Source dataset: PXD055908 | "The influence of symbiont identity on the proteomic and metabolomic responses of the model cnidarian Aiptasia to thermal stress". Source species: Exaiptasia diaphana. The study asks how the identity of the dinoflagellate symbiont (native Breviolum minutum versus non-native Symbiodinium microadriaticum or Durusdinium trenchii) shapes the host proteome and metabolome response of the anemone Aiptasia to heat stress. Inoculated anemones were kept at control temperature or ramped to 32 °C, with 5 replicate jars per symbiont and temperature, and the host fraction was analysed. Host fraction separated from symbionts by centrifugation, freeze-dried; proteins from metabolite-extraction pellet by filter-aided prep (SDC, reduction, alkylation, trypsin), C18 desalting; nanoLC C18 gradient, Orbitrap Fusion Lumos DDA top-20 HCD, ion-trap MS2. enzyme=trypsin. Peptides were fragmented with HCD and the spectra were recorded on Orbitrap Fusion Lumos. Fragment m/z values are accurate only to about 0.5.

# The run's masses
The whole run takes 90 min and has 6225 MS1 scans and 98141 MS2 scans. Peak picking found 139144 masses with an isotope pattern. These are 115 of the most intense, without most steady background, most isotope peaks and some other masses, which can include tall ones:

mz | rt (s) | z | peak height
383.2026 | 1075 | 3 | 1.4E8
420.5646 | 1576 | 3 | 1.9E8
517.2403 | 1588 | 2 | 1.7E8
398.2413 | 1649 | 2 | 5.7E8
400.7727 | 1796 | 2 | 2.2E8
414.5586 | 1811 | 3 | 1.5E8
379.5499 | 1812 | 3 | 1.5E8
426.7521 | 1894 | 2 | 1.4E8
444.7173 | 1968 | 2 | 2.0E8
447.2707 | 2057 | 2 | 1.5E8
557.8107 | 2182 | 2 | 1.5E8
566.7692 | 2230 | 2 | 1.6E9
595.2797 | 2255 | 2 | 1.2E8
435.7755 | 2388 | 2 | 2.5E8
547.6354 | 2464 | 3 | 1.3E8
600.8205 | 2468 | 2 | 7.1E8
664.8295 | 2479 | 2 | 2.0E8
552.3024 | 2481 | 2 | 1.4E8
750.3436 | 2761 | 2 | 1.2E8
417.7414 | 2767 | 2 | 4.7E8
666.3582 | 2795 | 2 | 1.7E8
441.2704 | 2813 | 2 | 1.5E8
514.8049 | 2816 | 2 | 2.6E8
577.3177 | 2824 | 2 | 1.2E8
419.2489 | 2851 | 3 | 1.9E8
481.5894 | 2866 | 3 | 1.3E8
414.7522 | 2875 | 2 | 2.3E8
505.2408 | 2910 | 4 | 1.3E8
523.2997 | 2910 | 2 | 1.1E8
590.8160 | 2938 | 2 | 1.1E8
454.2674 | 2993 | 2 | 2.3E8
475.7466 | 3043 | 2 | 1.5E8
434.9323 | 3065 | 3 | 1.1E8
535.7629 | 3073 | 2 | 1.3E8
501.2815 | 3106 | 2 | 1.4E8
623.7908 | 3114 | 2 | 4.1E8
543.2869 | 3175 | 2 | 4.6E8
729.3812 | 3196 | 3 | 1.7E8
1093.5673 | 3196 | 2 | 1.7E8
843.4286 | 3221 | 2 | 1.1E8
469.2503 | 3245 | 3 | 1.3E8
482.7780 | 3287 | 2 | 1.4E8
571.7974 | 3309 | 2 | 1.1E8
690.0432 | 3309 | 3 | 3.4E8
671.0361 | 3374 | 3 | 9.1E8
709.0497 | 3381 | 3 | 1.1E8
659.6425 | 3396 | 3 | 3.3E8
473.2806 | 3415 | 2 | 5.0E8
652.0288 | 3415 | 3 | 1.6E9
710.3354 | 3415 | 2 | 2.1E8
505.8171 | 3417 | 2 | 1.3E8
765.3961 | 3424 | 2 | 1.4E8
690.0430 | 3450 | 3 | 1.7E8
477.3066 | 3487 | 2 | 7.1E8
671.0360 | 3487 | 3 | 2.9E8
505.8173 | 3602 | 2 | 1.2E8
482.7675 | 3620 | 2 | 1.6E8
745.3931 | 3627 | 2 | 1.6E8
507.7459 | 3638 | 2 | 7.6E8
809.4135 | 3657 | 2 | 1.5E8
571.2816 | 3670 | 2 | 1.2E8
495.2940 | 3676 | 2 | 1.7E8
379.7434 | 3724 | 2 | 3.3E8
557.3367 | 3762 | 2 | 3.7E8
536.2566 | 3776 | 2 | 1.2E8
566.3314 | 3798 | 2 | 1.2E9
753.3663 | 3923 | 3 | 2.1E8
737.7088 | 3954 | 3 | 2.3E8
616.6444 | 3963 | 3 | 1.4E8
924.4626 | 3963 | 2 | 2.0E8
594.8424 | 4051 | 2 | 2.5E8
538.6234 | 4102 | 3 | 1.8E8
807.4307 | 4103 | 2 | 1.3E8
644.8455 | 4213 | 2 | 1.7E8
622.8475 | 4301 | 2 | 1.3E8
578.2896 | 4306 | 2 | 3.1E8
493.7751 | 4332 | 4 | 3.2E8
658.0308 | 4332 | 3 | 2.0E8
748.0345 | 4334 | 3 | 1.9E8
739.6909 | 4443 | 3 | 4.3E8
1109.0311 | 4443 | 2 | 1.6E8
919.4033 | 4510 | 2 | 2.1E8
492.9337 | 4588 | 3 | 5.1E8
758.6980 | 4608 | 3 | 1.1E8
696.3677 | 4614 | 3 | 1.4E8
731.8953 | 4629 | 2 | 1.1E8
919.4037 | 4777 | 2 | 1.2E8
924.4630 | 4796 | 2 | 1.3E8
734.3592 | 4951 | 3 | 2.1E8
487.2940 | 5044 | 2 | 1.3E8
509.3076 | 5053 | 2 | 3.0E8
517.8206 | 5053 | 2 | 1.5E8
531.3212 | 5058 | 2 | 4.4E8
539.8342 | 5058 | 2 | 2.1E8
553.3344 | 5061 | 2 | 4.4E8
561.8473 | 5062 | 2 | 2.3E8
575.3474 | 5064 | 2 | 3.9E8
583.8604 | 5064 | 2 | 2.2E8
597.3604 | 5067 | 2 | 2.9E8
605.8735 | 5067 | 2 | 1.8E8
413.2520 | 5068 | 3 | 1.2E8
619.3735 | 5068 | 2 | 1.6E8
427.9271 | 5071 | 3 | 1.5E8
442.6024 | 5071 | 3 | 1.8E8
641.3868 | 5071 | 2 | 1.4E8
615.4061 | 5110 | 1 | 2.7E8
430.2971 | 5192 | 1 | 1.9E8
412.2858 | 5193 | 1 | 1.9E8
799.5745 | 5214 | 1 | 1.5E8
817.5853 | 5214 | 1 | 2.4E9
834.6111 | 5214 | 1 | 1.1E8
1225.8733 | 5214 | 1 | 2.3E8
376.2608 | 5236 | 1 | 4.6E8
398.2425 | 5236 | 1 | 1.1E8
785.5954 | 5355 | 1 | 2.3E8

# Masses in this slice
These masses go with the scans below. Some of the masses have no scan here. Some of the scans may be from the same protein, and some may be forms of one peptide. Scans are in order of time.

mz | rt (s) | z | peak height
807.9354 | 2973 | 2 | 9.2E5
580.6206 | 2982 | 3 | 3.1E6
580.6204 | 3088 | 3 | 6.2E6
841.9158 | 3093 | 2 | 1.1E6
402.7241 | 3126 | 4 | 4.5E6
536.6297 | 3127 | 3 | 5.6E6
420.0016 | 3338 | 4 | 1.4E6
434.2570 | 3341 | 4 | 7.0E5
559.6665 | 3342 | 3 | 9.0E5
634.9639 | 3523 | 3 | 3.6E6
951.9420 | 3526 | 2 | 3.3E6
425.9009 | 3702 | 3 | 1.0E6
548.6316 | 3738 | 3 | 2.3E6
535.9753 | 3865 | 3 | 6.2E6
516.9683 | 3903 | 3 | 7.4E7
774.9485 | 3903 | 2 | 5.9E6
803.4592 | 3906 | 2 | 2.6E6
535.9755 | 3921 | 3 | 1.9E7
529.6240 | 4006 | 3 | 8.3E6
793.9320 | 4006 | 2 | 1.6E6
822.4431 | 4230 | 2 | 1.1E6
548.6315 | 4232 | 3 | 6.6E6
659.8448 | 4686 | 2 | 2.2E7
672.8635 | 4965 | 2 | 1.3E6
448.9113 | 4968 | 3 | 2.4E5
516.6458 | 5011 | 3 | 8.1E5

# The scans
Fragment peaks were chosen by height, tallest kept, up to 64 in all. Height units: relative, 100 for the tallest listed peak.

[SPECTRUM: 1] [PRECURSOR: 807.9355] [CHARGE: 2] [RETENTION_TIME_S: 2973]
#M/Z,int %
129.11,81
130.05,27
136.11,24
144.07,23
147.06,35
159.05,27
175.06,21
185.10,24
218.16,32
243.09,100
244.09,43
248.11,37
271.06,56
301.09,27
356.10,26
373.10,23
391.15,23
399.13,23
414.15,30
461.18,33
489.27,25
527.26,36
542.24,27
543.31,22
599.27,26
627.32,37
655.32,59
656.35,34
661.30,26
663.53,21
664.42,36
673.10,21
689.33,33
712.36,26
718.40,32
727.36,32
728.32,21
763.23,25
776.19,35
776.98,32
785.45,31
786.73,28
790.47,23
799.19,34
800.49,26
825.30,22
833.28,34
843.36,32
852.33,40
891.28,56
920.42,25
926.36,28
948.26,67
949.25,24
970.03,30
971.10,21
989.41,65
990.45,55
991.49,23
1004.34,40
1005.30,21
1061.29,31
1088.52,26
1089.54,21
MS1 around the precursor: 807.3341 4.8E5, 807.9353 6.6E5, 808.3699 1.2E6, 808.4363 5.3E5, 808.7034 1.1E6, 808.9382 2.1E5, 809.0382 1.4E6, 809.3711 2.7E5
Labelled peaks:
243.09	a2
129.11	y1-H2O
989.41	y9
271.06	b2
852.33	y8
248.11	y2
527.26	b4
147.06	y1
799.19	precursor-H2O++
689.33	y7
926.36	b7
1088.52	y10
489.27	y5
763.23	b6
136.11	Y immonium
144.07	a1
399.13	b3
1089.54	y10 iso1
Rank 1: [Carbamidomethyl]-NVQQVHYSIGALTK [likely, 70%]; else anything else [long shot, 30%]
Protein: Myosin heavy chain (A0A913XA98), if the peptide is right

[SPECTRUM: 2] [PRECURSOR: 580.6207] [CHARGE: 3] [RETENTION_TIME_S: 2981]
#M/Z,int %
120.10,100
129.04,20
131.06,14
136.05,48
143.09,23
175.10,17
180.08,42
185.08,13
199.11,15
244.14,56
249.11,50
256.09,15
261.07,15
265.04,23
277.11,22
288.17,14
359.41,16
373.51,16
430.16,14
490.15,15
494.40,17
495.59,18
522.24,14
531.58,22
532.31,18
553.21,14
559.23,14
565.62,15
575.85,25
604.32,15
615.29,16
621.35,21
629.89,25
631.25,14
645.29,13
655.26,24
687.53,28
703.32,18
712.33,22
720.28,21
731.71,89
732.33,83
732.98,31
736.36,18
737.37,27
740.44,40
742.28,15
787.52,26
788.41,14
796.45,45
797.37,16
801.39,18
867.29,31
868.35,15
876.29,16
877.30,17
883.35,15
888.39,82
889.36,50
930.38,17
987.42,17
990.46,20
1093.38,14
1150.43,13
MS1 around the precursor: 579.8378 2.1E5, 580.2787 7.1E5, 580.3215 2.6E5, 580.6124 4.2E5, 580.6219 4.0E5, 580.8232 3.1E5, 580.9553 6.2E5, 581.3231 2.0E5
Labelled peaks:
120.10	F immonium
136.05	Y immonium
740.44	y12++
575.85	y9++
712.33	y5
175.10	y1
987.42	y8
494.40	y8++
615.29	y4
256.09	y2-H2O
261.07	b2
1150.43	y9
Rank 1: LM[Oxidation]DTLYSTSPH[Carbamidomethyl]FVR [long shot, 35%]; else anything else [likely, 65%]
Protein: Myosin heavy chain (A0A913XA98), if the peptide is right

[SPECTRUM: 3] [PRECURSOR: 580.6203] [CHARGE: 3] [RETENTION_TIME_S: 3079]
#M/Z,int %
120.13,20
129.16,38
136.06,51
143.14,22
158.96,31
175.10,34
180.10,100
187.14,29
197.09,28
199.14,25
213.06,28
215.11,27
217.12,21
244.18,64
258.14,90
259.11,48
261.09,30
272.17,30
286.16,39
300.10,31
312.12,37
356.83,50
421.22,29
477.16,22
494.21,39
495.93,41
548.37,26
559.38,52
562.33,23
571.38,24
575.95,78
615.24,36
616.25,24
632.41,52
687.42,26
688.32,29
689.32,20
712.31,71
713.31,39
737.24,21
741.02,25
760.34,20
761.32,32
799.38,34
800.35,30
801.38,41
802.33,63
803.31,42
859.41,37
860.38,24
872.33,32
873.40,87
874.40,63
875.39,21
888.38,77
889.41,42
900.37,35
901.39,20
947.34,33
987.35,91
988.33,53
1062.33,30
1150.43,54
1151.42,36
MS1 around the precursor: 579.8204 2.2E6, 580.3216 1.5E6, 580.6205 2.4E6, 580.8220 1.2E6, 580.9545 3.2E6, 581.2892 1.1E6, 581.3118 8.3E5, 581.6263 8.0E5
Labelled peaks:
987.35	y8
575.95	y9++
712.31	y5
1150.43	y9
988.33	y8 iso1
632.41	y10++
136.06	Y immonium
356.83	y5++
713.31	y5 iso1
494.21	y8++
615.24	y4
1151.42	y9 iso1
900.37	y7
799.38	y6
175.10	y1
261.09	b2
421.22	y3
477.16	b4
901.39	y7 iso1
120.13	F immonium
Rank 1: LM[Oxidation]DTLYSTSPH[Carbamidomethyl]FVR [very likely, 90%]
Protein: Myosin heavy chain (A0A913XA98)

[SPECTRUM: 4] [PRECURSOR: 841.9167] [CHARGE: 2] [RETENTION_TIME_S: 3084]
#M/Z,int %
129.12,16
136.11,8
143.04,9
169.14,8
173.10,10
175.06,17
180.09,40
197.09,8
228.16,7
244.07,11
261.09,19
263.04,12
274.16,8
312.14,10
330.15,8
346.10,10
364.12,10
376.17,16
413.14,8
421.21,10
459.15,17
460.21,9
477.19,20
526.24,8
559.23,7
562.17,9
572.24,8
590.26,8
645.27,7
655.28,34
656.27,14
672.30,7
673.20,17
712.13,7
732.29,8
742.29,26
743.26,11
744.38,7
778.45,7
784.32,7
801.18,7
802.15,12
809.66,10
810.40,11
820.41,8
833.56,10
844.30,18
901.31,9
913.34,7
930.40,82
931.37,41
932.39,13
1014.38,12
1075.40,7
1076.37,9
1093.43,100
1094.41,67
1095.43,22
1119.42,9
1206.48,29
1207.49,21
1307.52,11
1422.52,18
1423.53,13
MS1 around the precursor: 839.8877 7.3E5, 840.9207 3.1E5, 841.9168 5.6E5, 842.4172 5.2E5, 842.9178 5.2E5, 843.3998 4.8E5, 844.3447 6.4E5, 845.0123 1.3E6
Against scan 3, the neutral mass is about 57.02 Da lighter. The peaks in common include scan 3's b2, b4, y1 and y3. Shifted by that mass: scan 3's y5 to 655.28, y6 to 742.29, y8 to 930.40, y9 to 1093.43.
Labelled peaks:
1093.43	y9
930.40	y8
1094.41	y9 iso1
931.37	y8 iso1
655.28	y5
1206.48	y10
742.29	y6
1207.49	y10 iso1
477.19	b4
261.09	b2
1422.52	y12
459.15	b4-H2O
175.06	y1
376.17	b3
656.27	y5 iso1
1423.53	y12 iso1
1307.52	y11
743.26	y6 iso1
244.07	b2-NH3
421.21	y3
562.17	a5
1076.37	y9-NH3
274.16	y2
590.26	b5
136.11	Y immonium
572.24	b5-H2O
413.14	y7-H2O++
1075.40	y9-H2O
645.27	y11-H2O++
Rank 1: LM[Oxidation]DTLYSTSPHFVR [near certain, 99%]
Protein: Myosin heavy chain (A0A913XA98)

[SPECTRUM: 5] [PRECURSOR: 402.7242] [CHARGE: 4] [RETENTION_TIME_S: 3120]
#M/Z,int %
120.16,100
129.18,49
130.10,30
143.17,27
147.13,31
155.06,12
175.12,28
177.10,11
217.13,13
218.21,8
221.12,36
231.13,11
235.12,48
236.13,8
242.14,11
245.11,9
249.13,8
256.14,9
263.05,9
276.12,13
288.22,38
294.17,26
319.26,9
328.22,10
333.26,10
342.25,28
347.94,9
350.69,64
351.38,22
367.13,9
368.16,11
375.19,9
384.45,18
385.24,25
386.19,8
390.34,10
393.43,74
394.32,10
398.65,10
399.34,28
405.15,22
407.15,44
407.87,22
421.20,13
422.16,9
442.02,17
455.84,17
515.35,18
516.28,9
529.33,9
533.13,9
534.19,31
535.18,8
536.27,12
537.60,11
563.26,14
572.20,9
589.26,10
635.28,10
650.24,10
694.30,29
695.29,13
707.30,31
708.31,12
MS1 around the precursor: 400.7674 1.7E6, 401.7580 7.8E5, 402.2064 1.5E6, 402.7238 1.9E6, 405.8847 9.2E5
Labelled peaks:
120.16	F immonium
350.69	b6++
129.18	y1-H2O
407.15	b7++
147.13	y1
294.17	y2
455.84	b8++
333.26	b3
529.33	b9++
533.13	y8++ or y4-H2O
Rank 1: KGFPNRIPFQEFK [near certain, 99%]
Protein: Myosin heavy chain (A0A913XA98)

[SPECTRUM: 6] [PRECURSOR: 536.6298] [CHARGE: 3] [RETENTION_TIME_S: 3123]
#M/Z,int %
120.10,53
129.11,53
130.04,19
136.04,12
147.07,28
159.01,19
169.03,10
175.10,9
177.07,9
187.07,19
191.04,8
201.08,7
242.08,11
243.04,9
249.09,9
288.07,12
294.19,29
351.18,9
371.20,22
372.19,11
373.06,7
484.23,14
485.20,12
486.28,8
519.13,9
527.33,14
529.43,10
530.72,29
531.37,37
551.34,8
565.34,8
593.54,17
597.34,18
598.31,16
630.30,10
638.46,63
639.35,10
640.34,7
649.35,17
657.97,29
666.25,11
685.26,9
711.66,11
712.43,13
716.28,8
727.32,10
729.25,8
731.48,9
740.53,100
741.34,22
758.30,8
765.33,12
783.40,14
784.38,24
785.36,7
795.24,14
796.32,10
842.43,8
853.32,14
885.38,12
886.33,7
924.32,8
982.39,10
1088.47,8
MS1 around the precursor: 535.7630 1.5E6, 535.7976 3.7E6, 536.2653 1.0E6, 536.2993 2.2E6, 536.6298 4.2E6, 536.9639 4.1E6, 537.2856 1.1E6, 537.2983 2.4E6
The same neutral mass as scan 5, in a different charge state and at about the same time. Shared peaks include scan 5's b6++, b9++, y1 and y2.
Labelled peaks:
740.53	y12++
638.46	y10++
120.10	F immonium
129.11	y1-H2O
657.97	b11++
294.19	y2
530.72	precursor-H2O+++
147.07	y1
593.54	b10++
527.33	b5-NH3
795.24	y6
169.03	b2-NH3
529.43	b9++
731.48	b12++ or y12-H2O++
351.18	b6++
551.34	y4
Rank 1: KGFPNRIPFQEFK [near certain, 99%]
Protein: Myosin heavy chain (A0A913XA98)

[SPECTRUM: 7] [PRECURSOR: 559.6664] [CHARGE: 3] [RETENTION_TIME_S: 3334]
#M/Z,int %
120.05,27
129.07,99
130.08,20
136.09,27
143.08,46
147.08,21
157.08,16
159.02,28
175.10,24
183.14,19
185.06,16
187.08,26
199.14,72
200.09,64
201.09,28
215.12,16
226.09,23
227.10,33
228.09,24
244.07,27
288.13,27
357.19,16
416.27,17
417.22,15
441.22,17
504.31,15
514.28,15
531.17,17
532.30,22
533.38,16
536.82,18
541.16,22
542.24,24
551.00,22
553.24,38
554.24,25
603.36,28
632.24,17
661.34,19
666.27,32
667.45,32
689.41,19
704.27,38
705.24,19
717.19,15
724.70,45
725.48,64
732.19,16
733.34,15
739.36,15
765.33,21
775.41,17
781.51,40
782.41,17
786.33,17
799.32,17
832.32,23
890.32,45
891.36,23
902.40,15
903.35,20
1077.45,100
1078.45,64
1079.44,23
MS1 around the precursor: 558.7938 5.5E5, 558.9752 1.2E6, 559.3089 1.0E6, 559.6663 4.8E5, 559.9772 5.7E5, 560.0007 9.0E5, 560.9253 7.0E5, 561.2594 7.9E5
Labelled peaks:
129.07	b3++
553.24	y4
666.27	y5
288.13	y2
175.10	y1
765.33	y6
661.34	y11++
416.27	y3
775.41	y14++
799.32	b8
441.22	a5 or y11+++
157.08	y1-H2O
739.36	y13++
Rank 1: KAGVIDTNLVLHQLR [near certain, 99%]
Protein: Myosin heavy chain (A0A913XA98)

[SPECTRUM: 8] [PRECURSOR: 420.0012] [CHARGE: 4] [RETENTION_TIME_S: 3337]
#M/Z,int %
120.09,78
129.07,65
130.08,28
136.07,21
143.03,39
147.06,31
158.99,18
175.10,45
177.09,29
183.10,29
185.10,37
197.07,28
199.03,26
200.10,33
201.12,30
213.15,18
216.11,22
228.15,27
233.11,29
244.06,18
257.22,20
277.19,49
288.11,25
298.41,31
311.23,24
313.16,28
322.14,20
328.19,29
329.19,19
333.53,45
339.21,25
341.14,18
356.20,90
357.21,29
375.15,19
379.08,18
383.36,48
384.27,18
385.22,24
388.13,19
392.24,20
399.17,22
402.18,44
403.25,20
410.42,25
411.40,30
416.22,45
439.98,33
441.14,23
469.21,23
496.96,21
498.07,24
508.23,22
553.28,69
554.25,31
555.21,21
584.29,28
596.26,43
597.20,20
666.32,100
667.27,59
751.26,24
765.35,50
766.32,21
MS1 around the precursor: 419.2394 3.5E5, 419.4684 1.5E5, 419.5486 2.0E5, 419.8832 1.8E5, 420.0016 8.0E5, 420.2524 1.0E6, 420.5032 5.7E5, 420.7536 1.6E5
Same neutral mass as scan 7, at another charge and at about the same time. Shared peaks include scan 7's b3++, y1, y2, y3, y4, y5 and y6.
Labelled peaks:
666.32	y5
356.20	b4
553.28	y4
129.07	b3++
765.35	y6
277.19	y4++
383.36	y6++
416.22	y3
175.10	y1
439.98	y7++
200.10	b2
554.25	y4 iso1
183.10	b2-NH3
357.21	b4 iso1
328.19	a4
584.29	b6
288.11	y2
339.21	b4-NH3
469.21	b5
399.17	y3-NH3
496.96	y8++
766.32	y6 iso1
257.22	b3
Rank 1: KAGVIDTNLVLHQLR [near certain, 99%]
Protein: Myosin heavy chain (A0A913XA98)

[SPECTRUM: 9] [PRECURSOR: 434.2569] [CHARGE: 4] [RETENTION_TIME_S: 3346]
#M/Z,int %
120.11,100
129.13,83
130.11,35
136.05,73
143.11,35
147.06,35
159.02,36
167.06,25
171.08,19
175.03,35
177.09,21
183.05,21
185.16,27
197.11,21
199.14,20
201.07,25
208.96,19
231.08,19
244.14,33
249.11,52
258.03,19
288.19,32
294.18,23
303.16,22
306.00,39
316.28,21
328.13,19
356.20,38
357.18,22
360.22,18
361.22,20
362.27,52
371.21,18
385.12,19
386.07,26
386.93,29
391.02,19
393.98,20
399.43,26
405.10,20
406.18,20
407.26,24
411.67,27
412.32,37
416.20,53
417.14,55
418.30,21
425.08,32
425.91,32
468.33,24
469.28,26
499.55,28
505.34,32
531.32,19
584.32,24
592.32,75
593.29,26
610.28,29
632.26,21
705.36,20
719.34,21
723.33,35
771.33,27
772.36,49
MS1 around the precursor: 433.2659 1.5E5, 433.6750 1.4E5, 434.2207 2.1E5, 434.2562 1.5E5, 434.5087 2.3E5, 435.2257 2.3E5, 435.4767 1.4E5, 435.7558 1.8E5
Against scan 7, the neutral mass is about 57.02 Da heavier. Shared peaks include that scan's b3++, y1, y2 and y3. Shifted by that mass: that scan's y4 to 610.28, y5 to 723.33.
Labelled peaks:
129.13	b3++
592.32	y4-H2O
416.20	y3
362.27	y5++
356.20	b4
723.33	y5
175.03	y1
288.19	y2
610.28	y4
411.67	y6++
469.28	b5
468.33	y7++
584.32	b6
183.05	b2-NH3
705.36	y5-H2O
328.13	a4
Rank 1: KAGVIDTNLVLH[Carbamidomethyl]QLR [very likely, 90%]
Protein: Myosin heavy chain (A0A913XA98)

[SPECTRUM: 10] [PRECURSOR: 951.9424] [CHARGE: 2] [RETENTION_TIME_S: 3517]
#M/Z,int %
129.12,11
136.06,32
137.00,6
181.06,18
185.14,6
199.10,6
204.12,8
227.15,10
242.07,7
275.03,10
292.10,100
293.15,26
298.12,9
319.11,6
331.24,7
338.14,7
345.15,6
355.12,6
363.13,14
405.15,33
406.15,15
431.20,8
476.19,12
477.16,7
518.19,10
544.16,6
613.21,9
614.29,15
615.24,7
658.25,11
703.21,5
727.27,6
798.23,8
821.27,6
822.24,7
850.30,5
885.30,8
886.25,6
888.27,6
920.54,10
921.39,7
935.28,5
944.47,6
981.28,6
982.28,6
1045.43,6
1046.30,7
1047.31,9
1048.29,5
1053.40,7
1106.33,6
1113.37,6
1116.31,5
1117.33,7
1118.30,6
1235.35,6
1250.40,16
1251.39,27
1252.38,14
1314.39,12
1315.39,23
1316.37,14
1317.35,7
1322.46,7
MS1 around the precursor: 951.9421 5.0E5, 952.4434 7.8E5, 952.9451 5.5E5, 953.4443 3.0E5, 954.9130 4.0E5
Labelled peaks:
292.10	b2
405.15	b3
1314.39	y12
129.12	y1-H2O
658.25	a6 or y12++
275.03	b2-NH3
518.19	b4
613.21	y5
798.23	y7
885.30	y8
204.12	y2
319.11	y3
1045.43	y9
1116.31	y10
Rank 1: YQILAPTAC[Carbamidomethyl]SGQFM[Oxidation]DGK [near certain, 99%]
Protein: Myosin heavy chain (A0A913XA98)

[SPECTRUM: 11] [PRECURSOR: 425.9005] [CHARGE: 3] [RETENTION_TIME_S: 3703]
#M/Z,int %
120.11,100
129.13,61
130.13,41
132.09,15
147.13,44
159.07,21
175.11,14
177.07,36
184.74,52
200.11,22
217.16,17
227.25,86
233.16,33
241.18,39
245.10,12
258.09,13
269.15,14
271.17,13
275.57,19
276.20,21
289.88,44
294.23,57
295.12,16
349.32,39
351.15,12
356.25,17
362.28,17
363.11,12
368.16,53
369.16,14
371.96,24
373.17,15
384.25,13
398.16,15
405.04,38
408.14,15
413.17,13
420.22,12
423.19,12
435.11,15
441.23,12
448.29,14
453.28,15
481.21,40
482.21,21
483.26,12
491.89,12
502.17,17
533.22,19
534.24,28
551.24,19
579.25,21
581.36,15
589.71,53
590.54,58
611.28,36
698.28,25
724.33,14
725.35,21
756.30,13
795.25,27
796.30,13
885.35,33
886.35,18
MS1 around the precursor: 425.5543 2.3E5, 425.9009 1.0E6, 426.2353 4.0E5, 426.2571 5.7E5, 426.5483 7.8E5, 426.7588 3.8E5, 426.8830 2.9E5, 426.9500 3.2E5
Against scan 6, this peptide measures about 332.19 Da lighter. Recurring here: that scan's y1, y2, y4 and y6. Moved by the same mass, divided by the ion's charge: that scan's b6++ to 184.74 (b3++ here), b11++ to 491.89 (b8++ here).
Labelled peaks:
120.11	F immonium
129.13	y1-H2O
294.23	y2
368.16	b3
589.71	y9++
184.74	b3++
289.88	b5++
147.13	y1
481.21	b4
241.18	b4++
534.24	y4-NH3
795.25	y6
698.28	y5
725.35	b6
276.20	y4++ or y2-H2O
533.22	y4-H2O or y8++
551.24	y4
453.28	a4
398.16	y6++
369.16	b3 iso1
796.30	y6 iso1
491.89	b8++
351.15	b3-NH3
423.19	y3
Rank 1: PNRIPFQEFK [near certain, 99%]
Protein: Myosin heavy chain (A0A913XA98)

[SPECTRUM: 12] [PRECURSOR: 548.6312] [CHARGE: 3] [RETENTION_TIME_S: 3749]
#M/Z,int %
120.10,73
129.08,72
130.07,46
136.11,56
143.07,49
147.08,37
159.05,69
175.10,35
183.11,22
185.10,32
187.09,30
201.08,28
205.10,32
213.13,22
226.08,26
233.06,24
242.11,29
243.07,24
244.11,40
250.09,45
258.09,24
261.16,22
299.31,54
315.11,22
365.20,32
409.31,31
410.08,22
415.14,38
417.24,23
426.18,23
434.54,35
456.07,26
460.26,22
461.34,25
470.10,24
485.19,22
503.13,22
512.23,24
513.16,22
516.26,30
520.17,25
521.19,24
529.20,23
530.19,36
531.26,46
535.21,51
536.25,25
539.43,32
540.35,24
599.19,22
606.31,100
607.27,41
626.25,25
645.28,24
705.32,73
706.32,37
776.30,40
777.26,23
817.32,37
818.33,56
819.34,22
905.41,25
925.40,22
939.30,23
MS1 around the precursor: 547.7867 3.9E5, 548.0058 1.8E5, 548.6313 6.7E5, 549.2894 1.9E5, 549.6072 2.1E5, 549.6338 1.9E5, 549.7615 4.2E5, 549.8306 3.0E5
Labelled peaks:
606.31	y6
705.32	y7
120.10	F immonium
535.21	y5
607.27	y6 iso1
776.30	y8
415.14	b3
706.32	y7 iso1
147.08	y1
434.54	b7++
365.20	y3
201.08	y2-NH3
226.08	b2-NH3
905.41	y9
520.17	b9++
470.10	b8++
512.23	b4
939.30	b8
777.26	y8 iso1
460.26	y4-H2O
183.11	y3++
Rank 1: NKD[Carbamidomethyl]PINEAVAGIFAK [likely, 75%]; else [Carbamidomethyl]-NKDPINEAVAGIFAK [long shot, 10%]
The doubt is over which residue is modified.
Protein: Myosin heavy chain (A0A913XA98)

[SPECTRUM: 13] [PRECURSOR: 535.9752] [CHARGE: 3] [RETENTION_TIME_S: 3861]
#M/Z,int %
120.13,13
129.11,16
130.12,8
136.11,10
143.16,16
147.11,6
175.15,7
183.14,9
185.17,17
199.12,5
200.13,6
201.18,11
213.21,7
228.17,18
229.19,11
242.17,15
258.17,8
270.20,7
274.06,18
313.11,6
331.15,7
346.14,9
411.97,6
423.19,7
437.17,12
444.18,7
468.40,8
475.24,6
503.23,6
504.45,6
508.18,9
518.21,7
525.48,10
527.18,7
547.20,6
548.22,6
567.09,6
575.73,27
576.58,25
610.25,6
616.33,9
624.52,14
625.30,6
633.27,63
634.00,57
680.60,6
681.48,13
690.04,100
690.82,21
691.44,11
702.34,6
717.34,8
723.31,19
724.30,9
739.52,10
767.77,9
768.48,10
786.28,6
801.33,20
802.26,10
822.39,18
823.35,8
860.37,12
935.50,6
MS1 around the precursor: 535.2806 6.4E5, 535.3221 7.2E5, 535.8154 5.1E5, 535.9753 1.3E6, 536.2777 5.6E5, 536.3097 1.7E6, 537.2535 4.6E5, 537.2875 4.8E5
Against scan 9, the neutral mass is about 128.09 Da lighter. Shared peaks include scan 9's y1, y4, y5, y6++ and y7++. Shifted by that mass: scan 9's b4 to 228.17 (b3 here).
Labelled peaks:
690.04	y11++
633.27	y10++
575.73	y9++
723.31	y5
822.39	y6
228.17	b3
129.11	b2
624.52	y10-H2O++
525.48	y8++
739.52	y12++
767.77	y13++
724.30	y5 iso1
468.40	y7++
823.35	y6 iso1
175.15	y1
270.20	y2-H2O
610.25	y4
200.13	a3
411.97	y6++
935.50	y7
Rank 1: AGVIDTNLVLH[Carbamidomethyl]QLR [likely, 70%]; else anything else [long shot, 30%]
Protein: Myosin heavy chain (A0A913XA98), if the peptide is right

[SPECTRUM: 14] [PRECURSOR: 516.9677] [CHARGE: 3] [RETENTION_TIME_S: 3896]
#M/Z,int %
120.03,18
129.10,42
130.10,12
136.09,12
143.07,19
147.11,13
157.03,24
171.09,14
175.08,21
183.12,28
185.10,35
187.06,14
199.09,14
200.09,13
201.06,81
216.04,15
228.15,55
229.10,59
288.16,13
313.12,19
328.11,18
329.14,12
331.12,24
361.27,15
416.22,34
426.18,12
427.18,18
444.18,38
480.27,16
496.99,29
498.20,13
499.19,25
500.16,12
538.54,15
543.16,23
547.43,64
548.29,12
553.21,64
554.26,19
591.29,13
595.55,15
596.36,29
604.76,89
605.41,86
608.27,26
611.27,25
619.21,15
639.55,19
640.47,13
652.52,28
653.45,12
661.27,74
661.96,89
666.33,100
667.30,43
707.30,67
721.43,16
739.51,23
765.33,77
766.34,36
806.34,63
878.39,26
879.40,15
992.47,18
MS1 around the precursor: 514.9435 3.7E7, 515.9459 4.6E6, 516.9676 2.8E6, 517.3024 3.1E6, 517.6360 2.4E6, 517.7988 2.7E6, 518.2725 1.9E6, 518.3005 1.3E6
Against scan 8, this peptide measures about 128.09 Da lighter. Shared peaks include that scan's y1, y2, y3, y4, y5, y6 and y8++. Moved by the same mass: that scan's b3 to 129.10 (b2 here), b4 to 228.15 (b3 here).
Labelled peaks:
666.33	y5
604.76	y10++
765.33	y6
661.27	y11++
553.21	y4
547.43	y9++
228.15	b3
667.30	y5 iso1
129.10	b2
766.34	y6 iso1
416.22	y3
496.99	y8++
878.39	y7
499.19	b10++
157.03	y1-H2O
739.51	y13++
175.08	y1
554.26	y4 iso1
992.47	y8
879.40	y7 iso1
288.16	y2
Rank 1: AGVIDTNLVLHQLR [near certain, 99%]
Protein: Myosin heavy chain (A0A913XA98)

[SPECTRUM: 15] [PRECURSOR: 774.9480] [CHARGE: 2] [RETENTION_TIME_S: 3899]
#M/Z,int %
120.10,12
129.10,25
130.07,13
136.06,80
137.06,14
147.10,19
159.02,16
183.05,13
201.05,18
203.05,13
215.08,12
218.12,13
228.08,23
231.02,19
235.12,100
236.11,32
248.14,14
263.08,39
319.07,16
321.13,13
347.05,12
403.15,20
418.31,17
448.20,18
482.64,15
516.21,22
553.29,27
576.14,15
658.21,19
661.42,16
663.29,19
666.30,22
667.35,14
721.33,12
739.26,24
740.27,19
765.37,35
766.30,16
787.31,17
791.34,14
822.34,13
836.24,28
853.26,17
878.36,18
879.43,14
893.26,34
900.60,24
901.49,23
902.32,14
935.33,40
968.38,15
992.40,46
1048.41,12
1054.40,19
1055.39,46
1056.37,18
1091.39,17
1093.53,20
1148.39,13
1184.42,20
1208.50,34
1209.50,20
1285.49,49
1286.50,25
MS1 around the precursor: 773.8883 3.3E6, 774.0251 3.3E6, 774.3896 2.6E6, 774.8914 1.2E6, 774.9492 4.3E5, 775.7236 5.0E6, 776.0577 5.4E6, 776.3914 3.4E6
The same neutral mass as scan 14, in a different charge state and at about the same time. Shared peaks include that scan's b3, y4, y5, y6, y7, y8, y11++ and y13++.
Labelled peaks:
992.40	y8
765.37	y6
1208.50	y10
553.29	y4
129.10	b2
739.26	y13++
228.08	b3
666.30	y5
1093.53	y9
1209.50	y10 iso1
878.36	y7
766.30	y6 iso1
661.42	y11++
Rank 1: AGVIDTNLVLHQLR [near certain, 99%]
Protein: Myosin heavy chain (A0A913XA98)

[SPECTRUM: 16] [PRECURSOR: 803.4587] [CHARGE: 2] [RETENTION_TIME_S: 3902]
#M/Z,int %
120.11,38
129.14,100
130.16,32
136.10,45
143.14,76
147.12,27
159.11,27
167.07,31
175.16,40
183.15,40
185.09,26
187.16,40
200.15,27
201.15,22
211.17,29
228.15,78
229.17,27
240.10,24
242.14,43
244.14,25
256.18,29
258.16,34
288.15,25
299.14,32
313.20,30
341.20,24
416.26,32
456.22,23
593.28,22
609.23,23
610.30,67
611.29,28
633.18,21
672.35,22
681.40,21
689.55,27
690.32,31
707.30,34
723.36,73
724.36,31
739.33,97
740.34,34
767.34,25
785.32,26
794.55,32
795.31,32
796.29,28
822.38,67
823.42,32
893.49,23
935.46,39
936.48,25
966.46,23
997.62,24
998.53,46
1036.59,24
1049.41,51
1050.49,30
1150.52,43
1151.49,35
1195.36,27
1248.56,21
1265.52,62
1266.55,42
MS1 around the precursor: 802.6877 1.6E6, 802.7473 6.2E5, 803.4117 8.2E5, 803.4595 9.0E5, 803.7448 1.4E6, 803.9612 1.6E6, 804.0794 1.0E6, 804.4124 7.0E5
Relative to scan 15, the neutral mass is about 57.02 Da heavier. Recurring here: that scan's b2 and b3. Moved by the same mass: that scan's y4 to 610.30, y5 to 723.36, y6 to 822.38, y7 to 935.46, y8 to 1049.41.
Labelled peaks:
129.14	b2
739.33	y12++
228.15	b3
723.36	y5
610.30	y4
822.38	y6
1265.52	y10
1049.41	y8
1150.52	y9
1266.55	y10 iso1
175.16	y1
935.46	y7
1151.49	y9 iso1
416.26	y3
823.42	y6 iso1
794.55	precursor-H2O++
724.36	y5 iso1
1050.49	y8 iso1
611.29	y4 iso1
200.15	a3
767.34	b8-NH3
936.48	y7 iso1
288.15	y2
341.20	b4
456.22	b5
593.28	y4-NH3
1248.56	y10-NH3
633.18	y10++
Rank 1: AGVIDTNLVLH[Carbamidomethyl]QLR [very likely, 90%]
Protein: Myosin heavy chain (A0A913XA98)

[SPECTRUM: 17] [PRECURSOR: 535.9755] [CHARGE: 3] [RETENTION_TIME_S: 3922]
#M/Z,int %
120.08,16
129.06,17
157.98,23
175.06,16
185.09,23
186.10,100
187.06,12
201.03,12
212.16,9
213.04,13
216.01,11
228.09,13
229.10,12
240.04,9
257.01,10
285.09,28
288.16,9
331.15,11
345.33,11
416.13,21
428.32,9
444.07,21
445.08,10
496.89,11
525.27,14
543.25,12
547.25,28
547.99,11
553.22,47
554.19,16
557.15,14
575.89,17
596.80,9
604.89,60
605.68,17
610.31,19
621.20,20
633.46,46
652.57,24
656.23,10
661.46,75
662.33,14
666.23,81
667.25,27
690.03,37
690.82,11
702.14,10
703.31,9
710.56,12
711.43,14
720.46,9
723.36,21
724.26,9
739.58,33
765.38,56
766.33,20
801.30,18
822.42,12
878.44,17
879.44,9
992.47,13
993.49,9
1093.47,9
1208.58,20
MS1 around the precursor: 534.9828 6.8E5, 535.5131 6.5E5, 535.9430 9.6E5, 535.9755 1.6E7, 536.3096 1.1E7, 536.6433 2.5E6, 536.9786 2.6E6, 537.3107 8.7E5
The same neutral mass as scan 16, in a different charge state and at about the same time. A modification may sit on another residue here, which would move the fragments between the two sites. The peaks in common include that scan's y1, y2 and y3.
Labelled peaks:
186.10	b2
666.23	y5
661.46	y11++
604.89	y10++
765.38	y6
553.22	y4
739.58	y13++
285.09	b3
547.25	y9++
667.25	y5 iso1
157.98	a2 or y1-NH3
416.13	y3
1208.58	y10
766.33	y6 iso1
129.06	b1
878.44	y7
554.19	y4 iso1
175.06	y1
992.47	y8
496.89	y8++
257.01	a3 or b5++
993.49	y8 iso1
288.16	y2
1093.47	y9
879.44	y7 iso1
Rank 1: [Carbamidomethyl]-AGVIDTNLVLHQLR [likely, 80%]; else anything else [long shot, 20%]
Protein: Myosin heavy chain (A0A913XA98), if the peptide is right

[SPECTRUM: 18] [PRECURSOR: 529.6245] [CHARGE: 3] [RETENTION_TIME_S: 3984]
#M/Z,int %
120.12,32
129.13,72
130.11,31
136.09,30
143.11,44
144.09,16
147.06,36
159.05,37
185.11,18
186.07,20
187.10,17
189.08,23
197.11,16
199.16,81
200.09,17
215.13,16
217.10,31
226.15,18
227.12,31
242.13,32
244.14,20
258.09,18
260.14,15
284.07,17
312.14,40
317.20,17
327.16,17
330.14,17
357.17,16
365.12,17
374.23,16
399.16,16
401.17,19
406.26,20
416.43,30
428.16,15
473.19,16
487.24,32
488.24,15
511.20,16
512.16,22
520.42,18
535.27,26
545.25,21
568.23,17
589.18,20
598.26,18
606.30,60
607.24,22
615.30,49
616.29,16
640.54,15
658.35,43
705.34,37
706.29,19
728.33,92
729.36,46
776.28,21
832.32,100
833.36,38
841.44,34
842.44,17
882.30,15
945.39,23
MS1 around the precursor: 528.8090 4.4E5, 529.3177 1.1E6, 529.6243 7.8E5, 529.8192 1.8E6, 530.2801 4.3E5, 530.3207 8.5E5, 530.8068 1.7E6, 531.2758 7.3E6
Labelled peaks:
129.13	y1-H2O
606.30	y6
615.30	y12++
705.34	y7
147.06	y1
120.12	F immonium
535.27	y5
607.24	y6 iso1
776.28	y8
406.26	b7++
706.29	y7 iso1
226.15	b2-NH3
365.12	y3
330.14	a3
568.23	b5
215.13	a2
882.30	b8
Rank 1: NKDPINEAVAGIFAK [near certain, 99%]
Protein: Myosin heavy chain (A0A913XA98)

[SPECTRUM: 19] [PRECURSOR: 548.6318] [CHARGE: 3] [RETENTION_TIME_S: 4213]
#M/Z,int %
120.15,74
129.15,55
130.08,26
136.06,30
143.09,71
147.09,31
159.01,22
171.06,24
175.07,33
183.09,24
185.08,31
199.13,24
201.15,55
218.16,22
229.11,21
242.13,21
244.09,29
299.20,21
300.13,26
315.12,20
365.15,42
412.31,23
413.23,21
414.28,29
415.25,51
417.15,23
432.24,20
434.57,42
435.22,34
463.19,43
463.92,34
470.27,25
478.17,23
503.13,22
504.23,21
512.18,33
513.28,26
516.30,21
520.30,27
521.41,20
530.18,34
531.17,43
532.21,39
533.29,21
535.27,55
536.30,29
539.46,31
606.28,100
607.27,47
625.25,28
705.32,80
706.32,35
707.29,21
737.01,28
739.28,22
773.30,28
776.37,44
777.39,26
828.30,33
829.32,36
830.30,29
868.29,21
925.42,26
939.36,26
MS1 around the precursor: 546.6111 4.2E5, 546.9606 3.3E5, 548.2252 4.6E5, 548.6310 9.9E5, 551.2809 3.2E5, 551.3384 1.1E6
Against scan 18, the neutral mass is about 57.02 Da heavier. Shared peaks include that scan's y1, y3, y5, y6, y7 and y8. Shifted by that mass, divided by the ion's charge: scan 18's b5 to 625.25, b7++ to 434.57, b8 to 939.36.
Labelled peaks:
606.28	y6
705.32	y7
120.15	F immonium
535.27	y5
415.25	b3
607.27	y6 iso1
776.37	y8
434.57	b7++
365.15	y3
706.32	y7 iso1
512.18	b4
147.09	y1
737.01	y14++
625.25	b5
300.13	b2
777.39	y8 iso1
939.36	b8
470.27	b8++
183.09	y3++
478.17	y4
218.16	y2
739.28	b6
868.29	b7
Rank 1: [Carbamidomethyl]-NKDPINEAVAGIFAK [likely, 75%]; else NK[Carbamidomethyl]DPINEAVAGIFAK [long shot, 5%]; else NKD[Carbamidomethyl]PINEAVAGIFAK [long shot, 5%]; else anything else [long shot, 15%]
The doubt is over which residue is modified.
Protein: Myosin heavy chain (A0A913XA98)

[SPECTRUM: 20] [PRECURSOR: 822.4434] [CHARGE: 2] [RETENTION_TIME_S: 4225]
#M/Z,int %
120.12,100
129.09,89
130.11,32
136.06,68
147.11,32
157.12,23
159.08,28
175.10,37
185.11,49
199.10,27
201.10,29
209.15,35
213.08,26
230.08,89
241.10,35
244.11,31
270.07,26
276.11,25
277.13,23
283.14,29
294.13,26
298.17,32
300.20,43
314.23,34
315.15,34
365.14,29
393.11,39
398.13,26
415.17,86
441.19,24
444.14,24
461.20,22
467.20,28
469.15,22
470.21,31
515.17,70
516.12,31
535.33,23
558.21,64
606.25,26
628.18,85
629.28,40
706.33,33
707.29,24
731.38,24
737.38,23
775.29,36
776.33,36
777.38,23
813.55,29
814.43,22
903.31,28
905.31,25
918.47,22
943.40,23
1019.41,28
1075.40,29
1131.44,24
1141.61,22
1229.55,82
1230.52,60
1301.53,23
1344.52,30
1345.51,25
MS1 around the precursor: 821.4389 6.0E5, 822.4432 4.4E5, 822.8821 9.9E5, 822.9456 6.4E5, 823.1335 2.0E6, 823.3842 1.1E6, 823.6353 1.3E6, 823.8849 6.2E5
Against scan 18, this peptide measures about 57.02 Da heavier. Shared peaks include scan 18's y1, y3, y5 and y6.
Labelled peaks:
120.12	F immonium
129.09	y1-H2O
415.17	b3
1229.55	y12
1230.52	y12 iso1
300.20	b2
147.11	y1
470.21	b8++
201.10	y2-NH3
813.55	precursor-H2O++
283.14	b2-NH3
365.14	y3
1019.41	y10
398.13	b3-NH3
606.25	y6
535.33	y5
737.38	y14++
461.20	y4-NH3 or b8-H2O++
Rank 1: [Carbamidomethyl]-NKDPINEAVAGIFAK [likely, 80%]; else anything else [long shot, 20%]
Protein: Myosin heavy chain (A0A913XA98), if the peptide is right

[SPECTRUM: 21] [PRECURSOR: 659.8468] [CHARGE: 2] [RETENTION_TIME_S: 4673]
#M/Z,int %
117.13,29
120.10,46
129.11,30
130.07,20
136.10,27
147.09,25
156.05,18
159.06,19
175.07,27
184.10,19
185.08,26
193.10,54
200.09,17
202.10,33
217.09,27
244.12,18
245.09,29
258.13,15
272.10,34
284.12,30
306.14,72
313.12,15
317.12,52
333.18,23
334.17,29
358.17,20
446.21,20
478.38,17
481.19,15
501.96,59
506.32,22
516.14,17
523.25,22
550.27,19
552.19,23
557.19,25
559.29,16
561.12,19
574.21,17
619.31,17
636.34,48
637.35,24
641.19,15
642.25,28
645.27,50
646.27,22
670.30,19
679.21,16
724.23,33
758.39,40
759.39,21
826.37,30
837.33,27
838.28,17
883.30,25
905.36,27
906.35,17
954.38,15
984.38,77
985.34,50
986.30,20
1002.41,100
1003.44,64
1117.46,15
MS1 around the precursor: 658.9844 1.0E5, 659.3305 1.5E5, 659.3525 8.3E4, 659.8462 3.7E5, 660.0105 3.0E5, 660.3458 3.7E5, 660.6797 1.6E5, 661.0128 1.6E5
Labelled peaks:
1002.41	y8
1003.44	y8 iso1
501.96	y8++
317.12	b3
645.27	y5
120.10	F immonium
758.39	y6
202.10	b2
129.11	y1-H2O
117.13	a1
905.36	y7
147.09	y1
557.19	y4-NH3
333.18	y2
646.27	y5 iso1
759.39	y6 iso1
446.21	y3
159.06	W immonium
561.12	b5
184.10	b2-H2O
906.35	y7 iso1
574.21	y4
559.29	y9++
1117.46	y9
Rank 1: [Carbamidomethyl]-SGDPFIAQLWK [likely, 70%]; else anything else [long shot, 30%]
Protein: Myosin heavy chain (A0A913XA98), if the peptide is right

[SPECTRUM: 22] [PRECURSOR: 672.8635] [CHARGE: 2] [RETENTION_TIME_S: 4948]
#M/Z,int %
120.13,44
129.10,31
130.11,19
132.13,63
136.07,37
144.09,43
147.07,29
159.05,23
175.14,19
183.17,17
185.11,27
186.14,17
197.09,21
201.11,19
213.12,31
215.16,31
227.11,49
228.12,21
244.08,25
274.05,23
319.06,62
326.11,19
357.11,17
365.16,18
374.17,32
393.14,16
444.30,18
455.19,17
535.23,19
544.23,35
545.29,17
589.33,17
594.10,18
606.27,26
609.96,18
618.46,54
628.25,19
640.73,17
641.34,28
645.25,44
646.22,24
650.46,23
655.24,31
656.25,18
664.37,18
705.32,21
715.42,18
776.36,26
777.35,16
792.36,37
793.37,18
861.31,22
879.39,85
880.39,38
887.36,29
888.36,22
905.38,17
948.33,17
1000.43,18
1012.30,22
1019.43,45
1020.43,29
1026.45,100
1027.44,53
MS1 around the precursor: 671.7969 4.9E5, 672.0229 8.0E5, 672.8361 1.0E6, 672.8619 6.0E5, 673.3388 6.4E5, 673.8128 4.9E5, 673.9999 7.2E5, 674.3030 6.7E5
Against scan 18, the neutral mass is about 242.14 Da lighter. The peaks in common include that scan's y1, y3, y5, y6, y7 and y8. Shifted by that mass: scan 18's b5 to 326.11 (b3 here).
Labelled peaks:
1019.43	y10
120.13	F immonium
792.36	b8-H2O
129.10	y1-H2O
213.12	b2
1020.43	y10 iso1
147.07	y1
185.11	a2
776.36	y8
606.27	y6
705.32	y7
535.23	y5
326.11	b3
201.11	y2-NH3
365.16	y3
589.33	y6-NH3
905.38	y9
777.35	y8 iso1
Rank 1: DPINEAVAGIFAK [near certain, 99%]
Protein: Myosin heavy chain (A0A913XA98)

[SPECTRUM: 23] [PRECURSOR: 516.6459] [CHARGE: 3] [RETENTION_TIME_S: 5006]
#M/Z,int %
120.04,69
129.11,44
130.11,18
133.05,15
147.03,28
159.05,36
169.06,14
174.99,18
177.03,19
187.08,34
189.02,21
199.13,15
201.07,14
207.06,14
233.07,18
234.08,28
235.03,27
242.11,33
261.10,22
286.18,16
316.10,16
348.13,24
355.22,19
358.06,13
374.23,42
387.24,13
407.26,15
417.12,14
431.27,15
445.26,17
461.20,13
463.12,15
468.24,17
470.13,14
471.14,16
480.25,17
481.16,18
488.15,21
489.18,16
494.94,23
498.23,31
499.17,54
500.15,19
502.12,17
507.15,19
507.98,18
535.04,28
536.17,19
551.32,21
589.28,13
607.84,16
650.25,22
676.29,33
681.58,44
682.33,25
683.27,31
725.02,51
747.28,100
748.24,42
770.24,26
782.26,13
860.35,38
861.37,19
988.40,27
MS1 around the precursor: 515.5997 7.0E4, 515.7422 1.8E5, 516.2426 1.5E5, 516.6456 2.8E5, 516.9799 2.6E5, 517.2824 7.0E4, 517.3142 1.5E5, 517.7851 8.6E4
Labelled peaks:
747.28	y7
120.04	F immonium
725.02	y13++
681.58	y12++
374.23	y7++
748.24	y7 iso1
860.35	y8
159.05	a2
187.08	b2
242.11	y2-H2O
147.03	y1
988.40	y9
494.94	y9++
650.25	y6
551.32	y10++
861.37	y8 iso1
316.10	b3-H2O
607.84	y11++
407.26	y3
Rank 1: VSFLLKLPGADFIK [near certain, 99%]
Protein: Myosin heavy chain (A0A913XA98)

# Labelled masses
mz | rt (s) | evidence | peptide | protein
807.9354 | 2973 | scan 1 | [Carbamidomethyl]-NVQQVHYSIGALTK (uncertain) | Myosin heavy chain (A0A913XA98), if the peptide is right
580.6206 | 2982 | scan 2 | LM[Oxidation]DTLYSTSPH[Carbamidomethyl]FVR (only a guess) | Myosin heavy chain (A0A913XA98), if the peptide is right
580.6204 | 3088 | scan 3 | LM[Oxidation]DTLYSTSPH[Carbamidomethyl]FVR | Myosin heavy chain (A0A913XA98)
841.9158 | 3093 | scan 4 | LM[Oxidation]DTLYSTSPHFVR | Myosin heavy chain (A0A913XA98)
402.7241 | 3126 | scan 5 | KGFPNRIPFQEFK | Myosin heavy chain (A0A913XA98)
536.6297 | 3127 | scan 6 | KGFPNRIPFQEFK | Myosin heavy chain (A0A913XA98)
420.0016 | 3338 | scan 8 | KAGVIDTNLVLHQLR | Myosin heavy chain (A0A913XA98)
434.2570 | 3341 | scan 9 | KAGVIDTNLVLH[Carbamidomethyl]QLR | Myosin heavy chain (A0A913XA98)
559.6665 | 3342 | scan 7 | KAGVIDTNLVLHQLR | Myosin heavy chain (A0A913XA98)
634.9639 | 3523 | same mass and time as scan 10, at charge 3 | YQILAPTAC[Carbamidomethyl]SGQFM[Oxidation]DGK | Myosin heavy chain (A0A913XA98)
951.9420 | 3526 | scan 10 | YQILAPTAC[Carbamidomethyl]SGQFM[Oxidation]DGK | Myosin heavy chain (A0A913XA98)
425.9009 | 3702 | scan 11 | PNRIPFQEFK | Myosin heavy chain (A0A913XA98)
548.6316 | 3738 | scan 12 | NKD[Carbamidomethyl]PINEAVAGIFAK (site uncertain) | Myosin heavy chain (A0A913XA98)
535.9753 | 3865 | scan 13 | AGVIDTNLVLH[Carbamidomethyl]QLR (uncertain) | Myosin heavy chain (A0A913XA98), if the peptide is right
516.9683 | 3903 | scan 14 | AGVIDTNLVLHQLR | Myosin heavy chain (A0A913XA98)
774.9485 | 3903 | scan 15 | AGVIDTNLVLHQLR | Myosin heavy chain (A0A913XA98)
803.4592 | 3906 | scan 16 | AGVIDTNLVLH[Carbamidomethyl]QLR | Myosin heavy chain (A0A913XA98)
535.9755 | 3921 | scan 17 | [Carbamidomethyl]-AGVIDTNLVLHQLR (uncertain) | Myosin heavy chain (A0A913XA98), if the peptide is right
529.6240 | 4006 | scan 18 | NKDPINEAVAGIFAK | Myosin heavy chain (A0A913XA98)
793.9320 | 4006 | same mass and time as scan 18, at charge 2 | NKDPINEAVAGIFAK | Myosin heavy chain (A0A913XA98)
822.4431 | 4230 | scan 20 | [Carbamidomethyl]-NKDPINEAVAGIFAK (uncertain) | Myosin heavy chain (A0A913XA98), if the peptide is right
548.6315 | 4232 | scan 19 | [Carbamidomethyl]-NKDPINEAVAGIFAK (site uncertain) | Myosin heavy chain (A0A913XA98)
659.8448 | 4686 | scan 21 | [Carbamidomethyl]-SGDPFIAQLWK (uncertain) | Myosin heavy chain (A0A913XA98), if the peptide is right
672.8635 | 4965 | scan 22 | DPINEAVAGIFAK | Myosin heavy chain (A0A913XA98)
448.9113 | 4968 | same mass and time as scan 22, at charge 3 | DPINEAVAGIFAK | Myosin heavy chain (A0A913XA98)
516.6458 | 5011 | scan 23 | VSFLLKLPGADFIK | Myosin heavy chain (A0A913XA98)

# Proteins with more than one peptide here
- Scans 3, 4, 5, 6, 7, 8, 9, 10, 11, 12, 14, 15, 16, 18, 19, 22 and 23: 9 peptides of Myosin heavy chain (A0A913XA98). These scans cover residues 377-390, 592-606, 645-658, 667-681, 694-706 and 709-725 of its 1944 residues. Scans 1, 2, 13, 17, 20 and 21 may belong here too.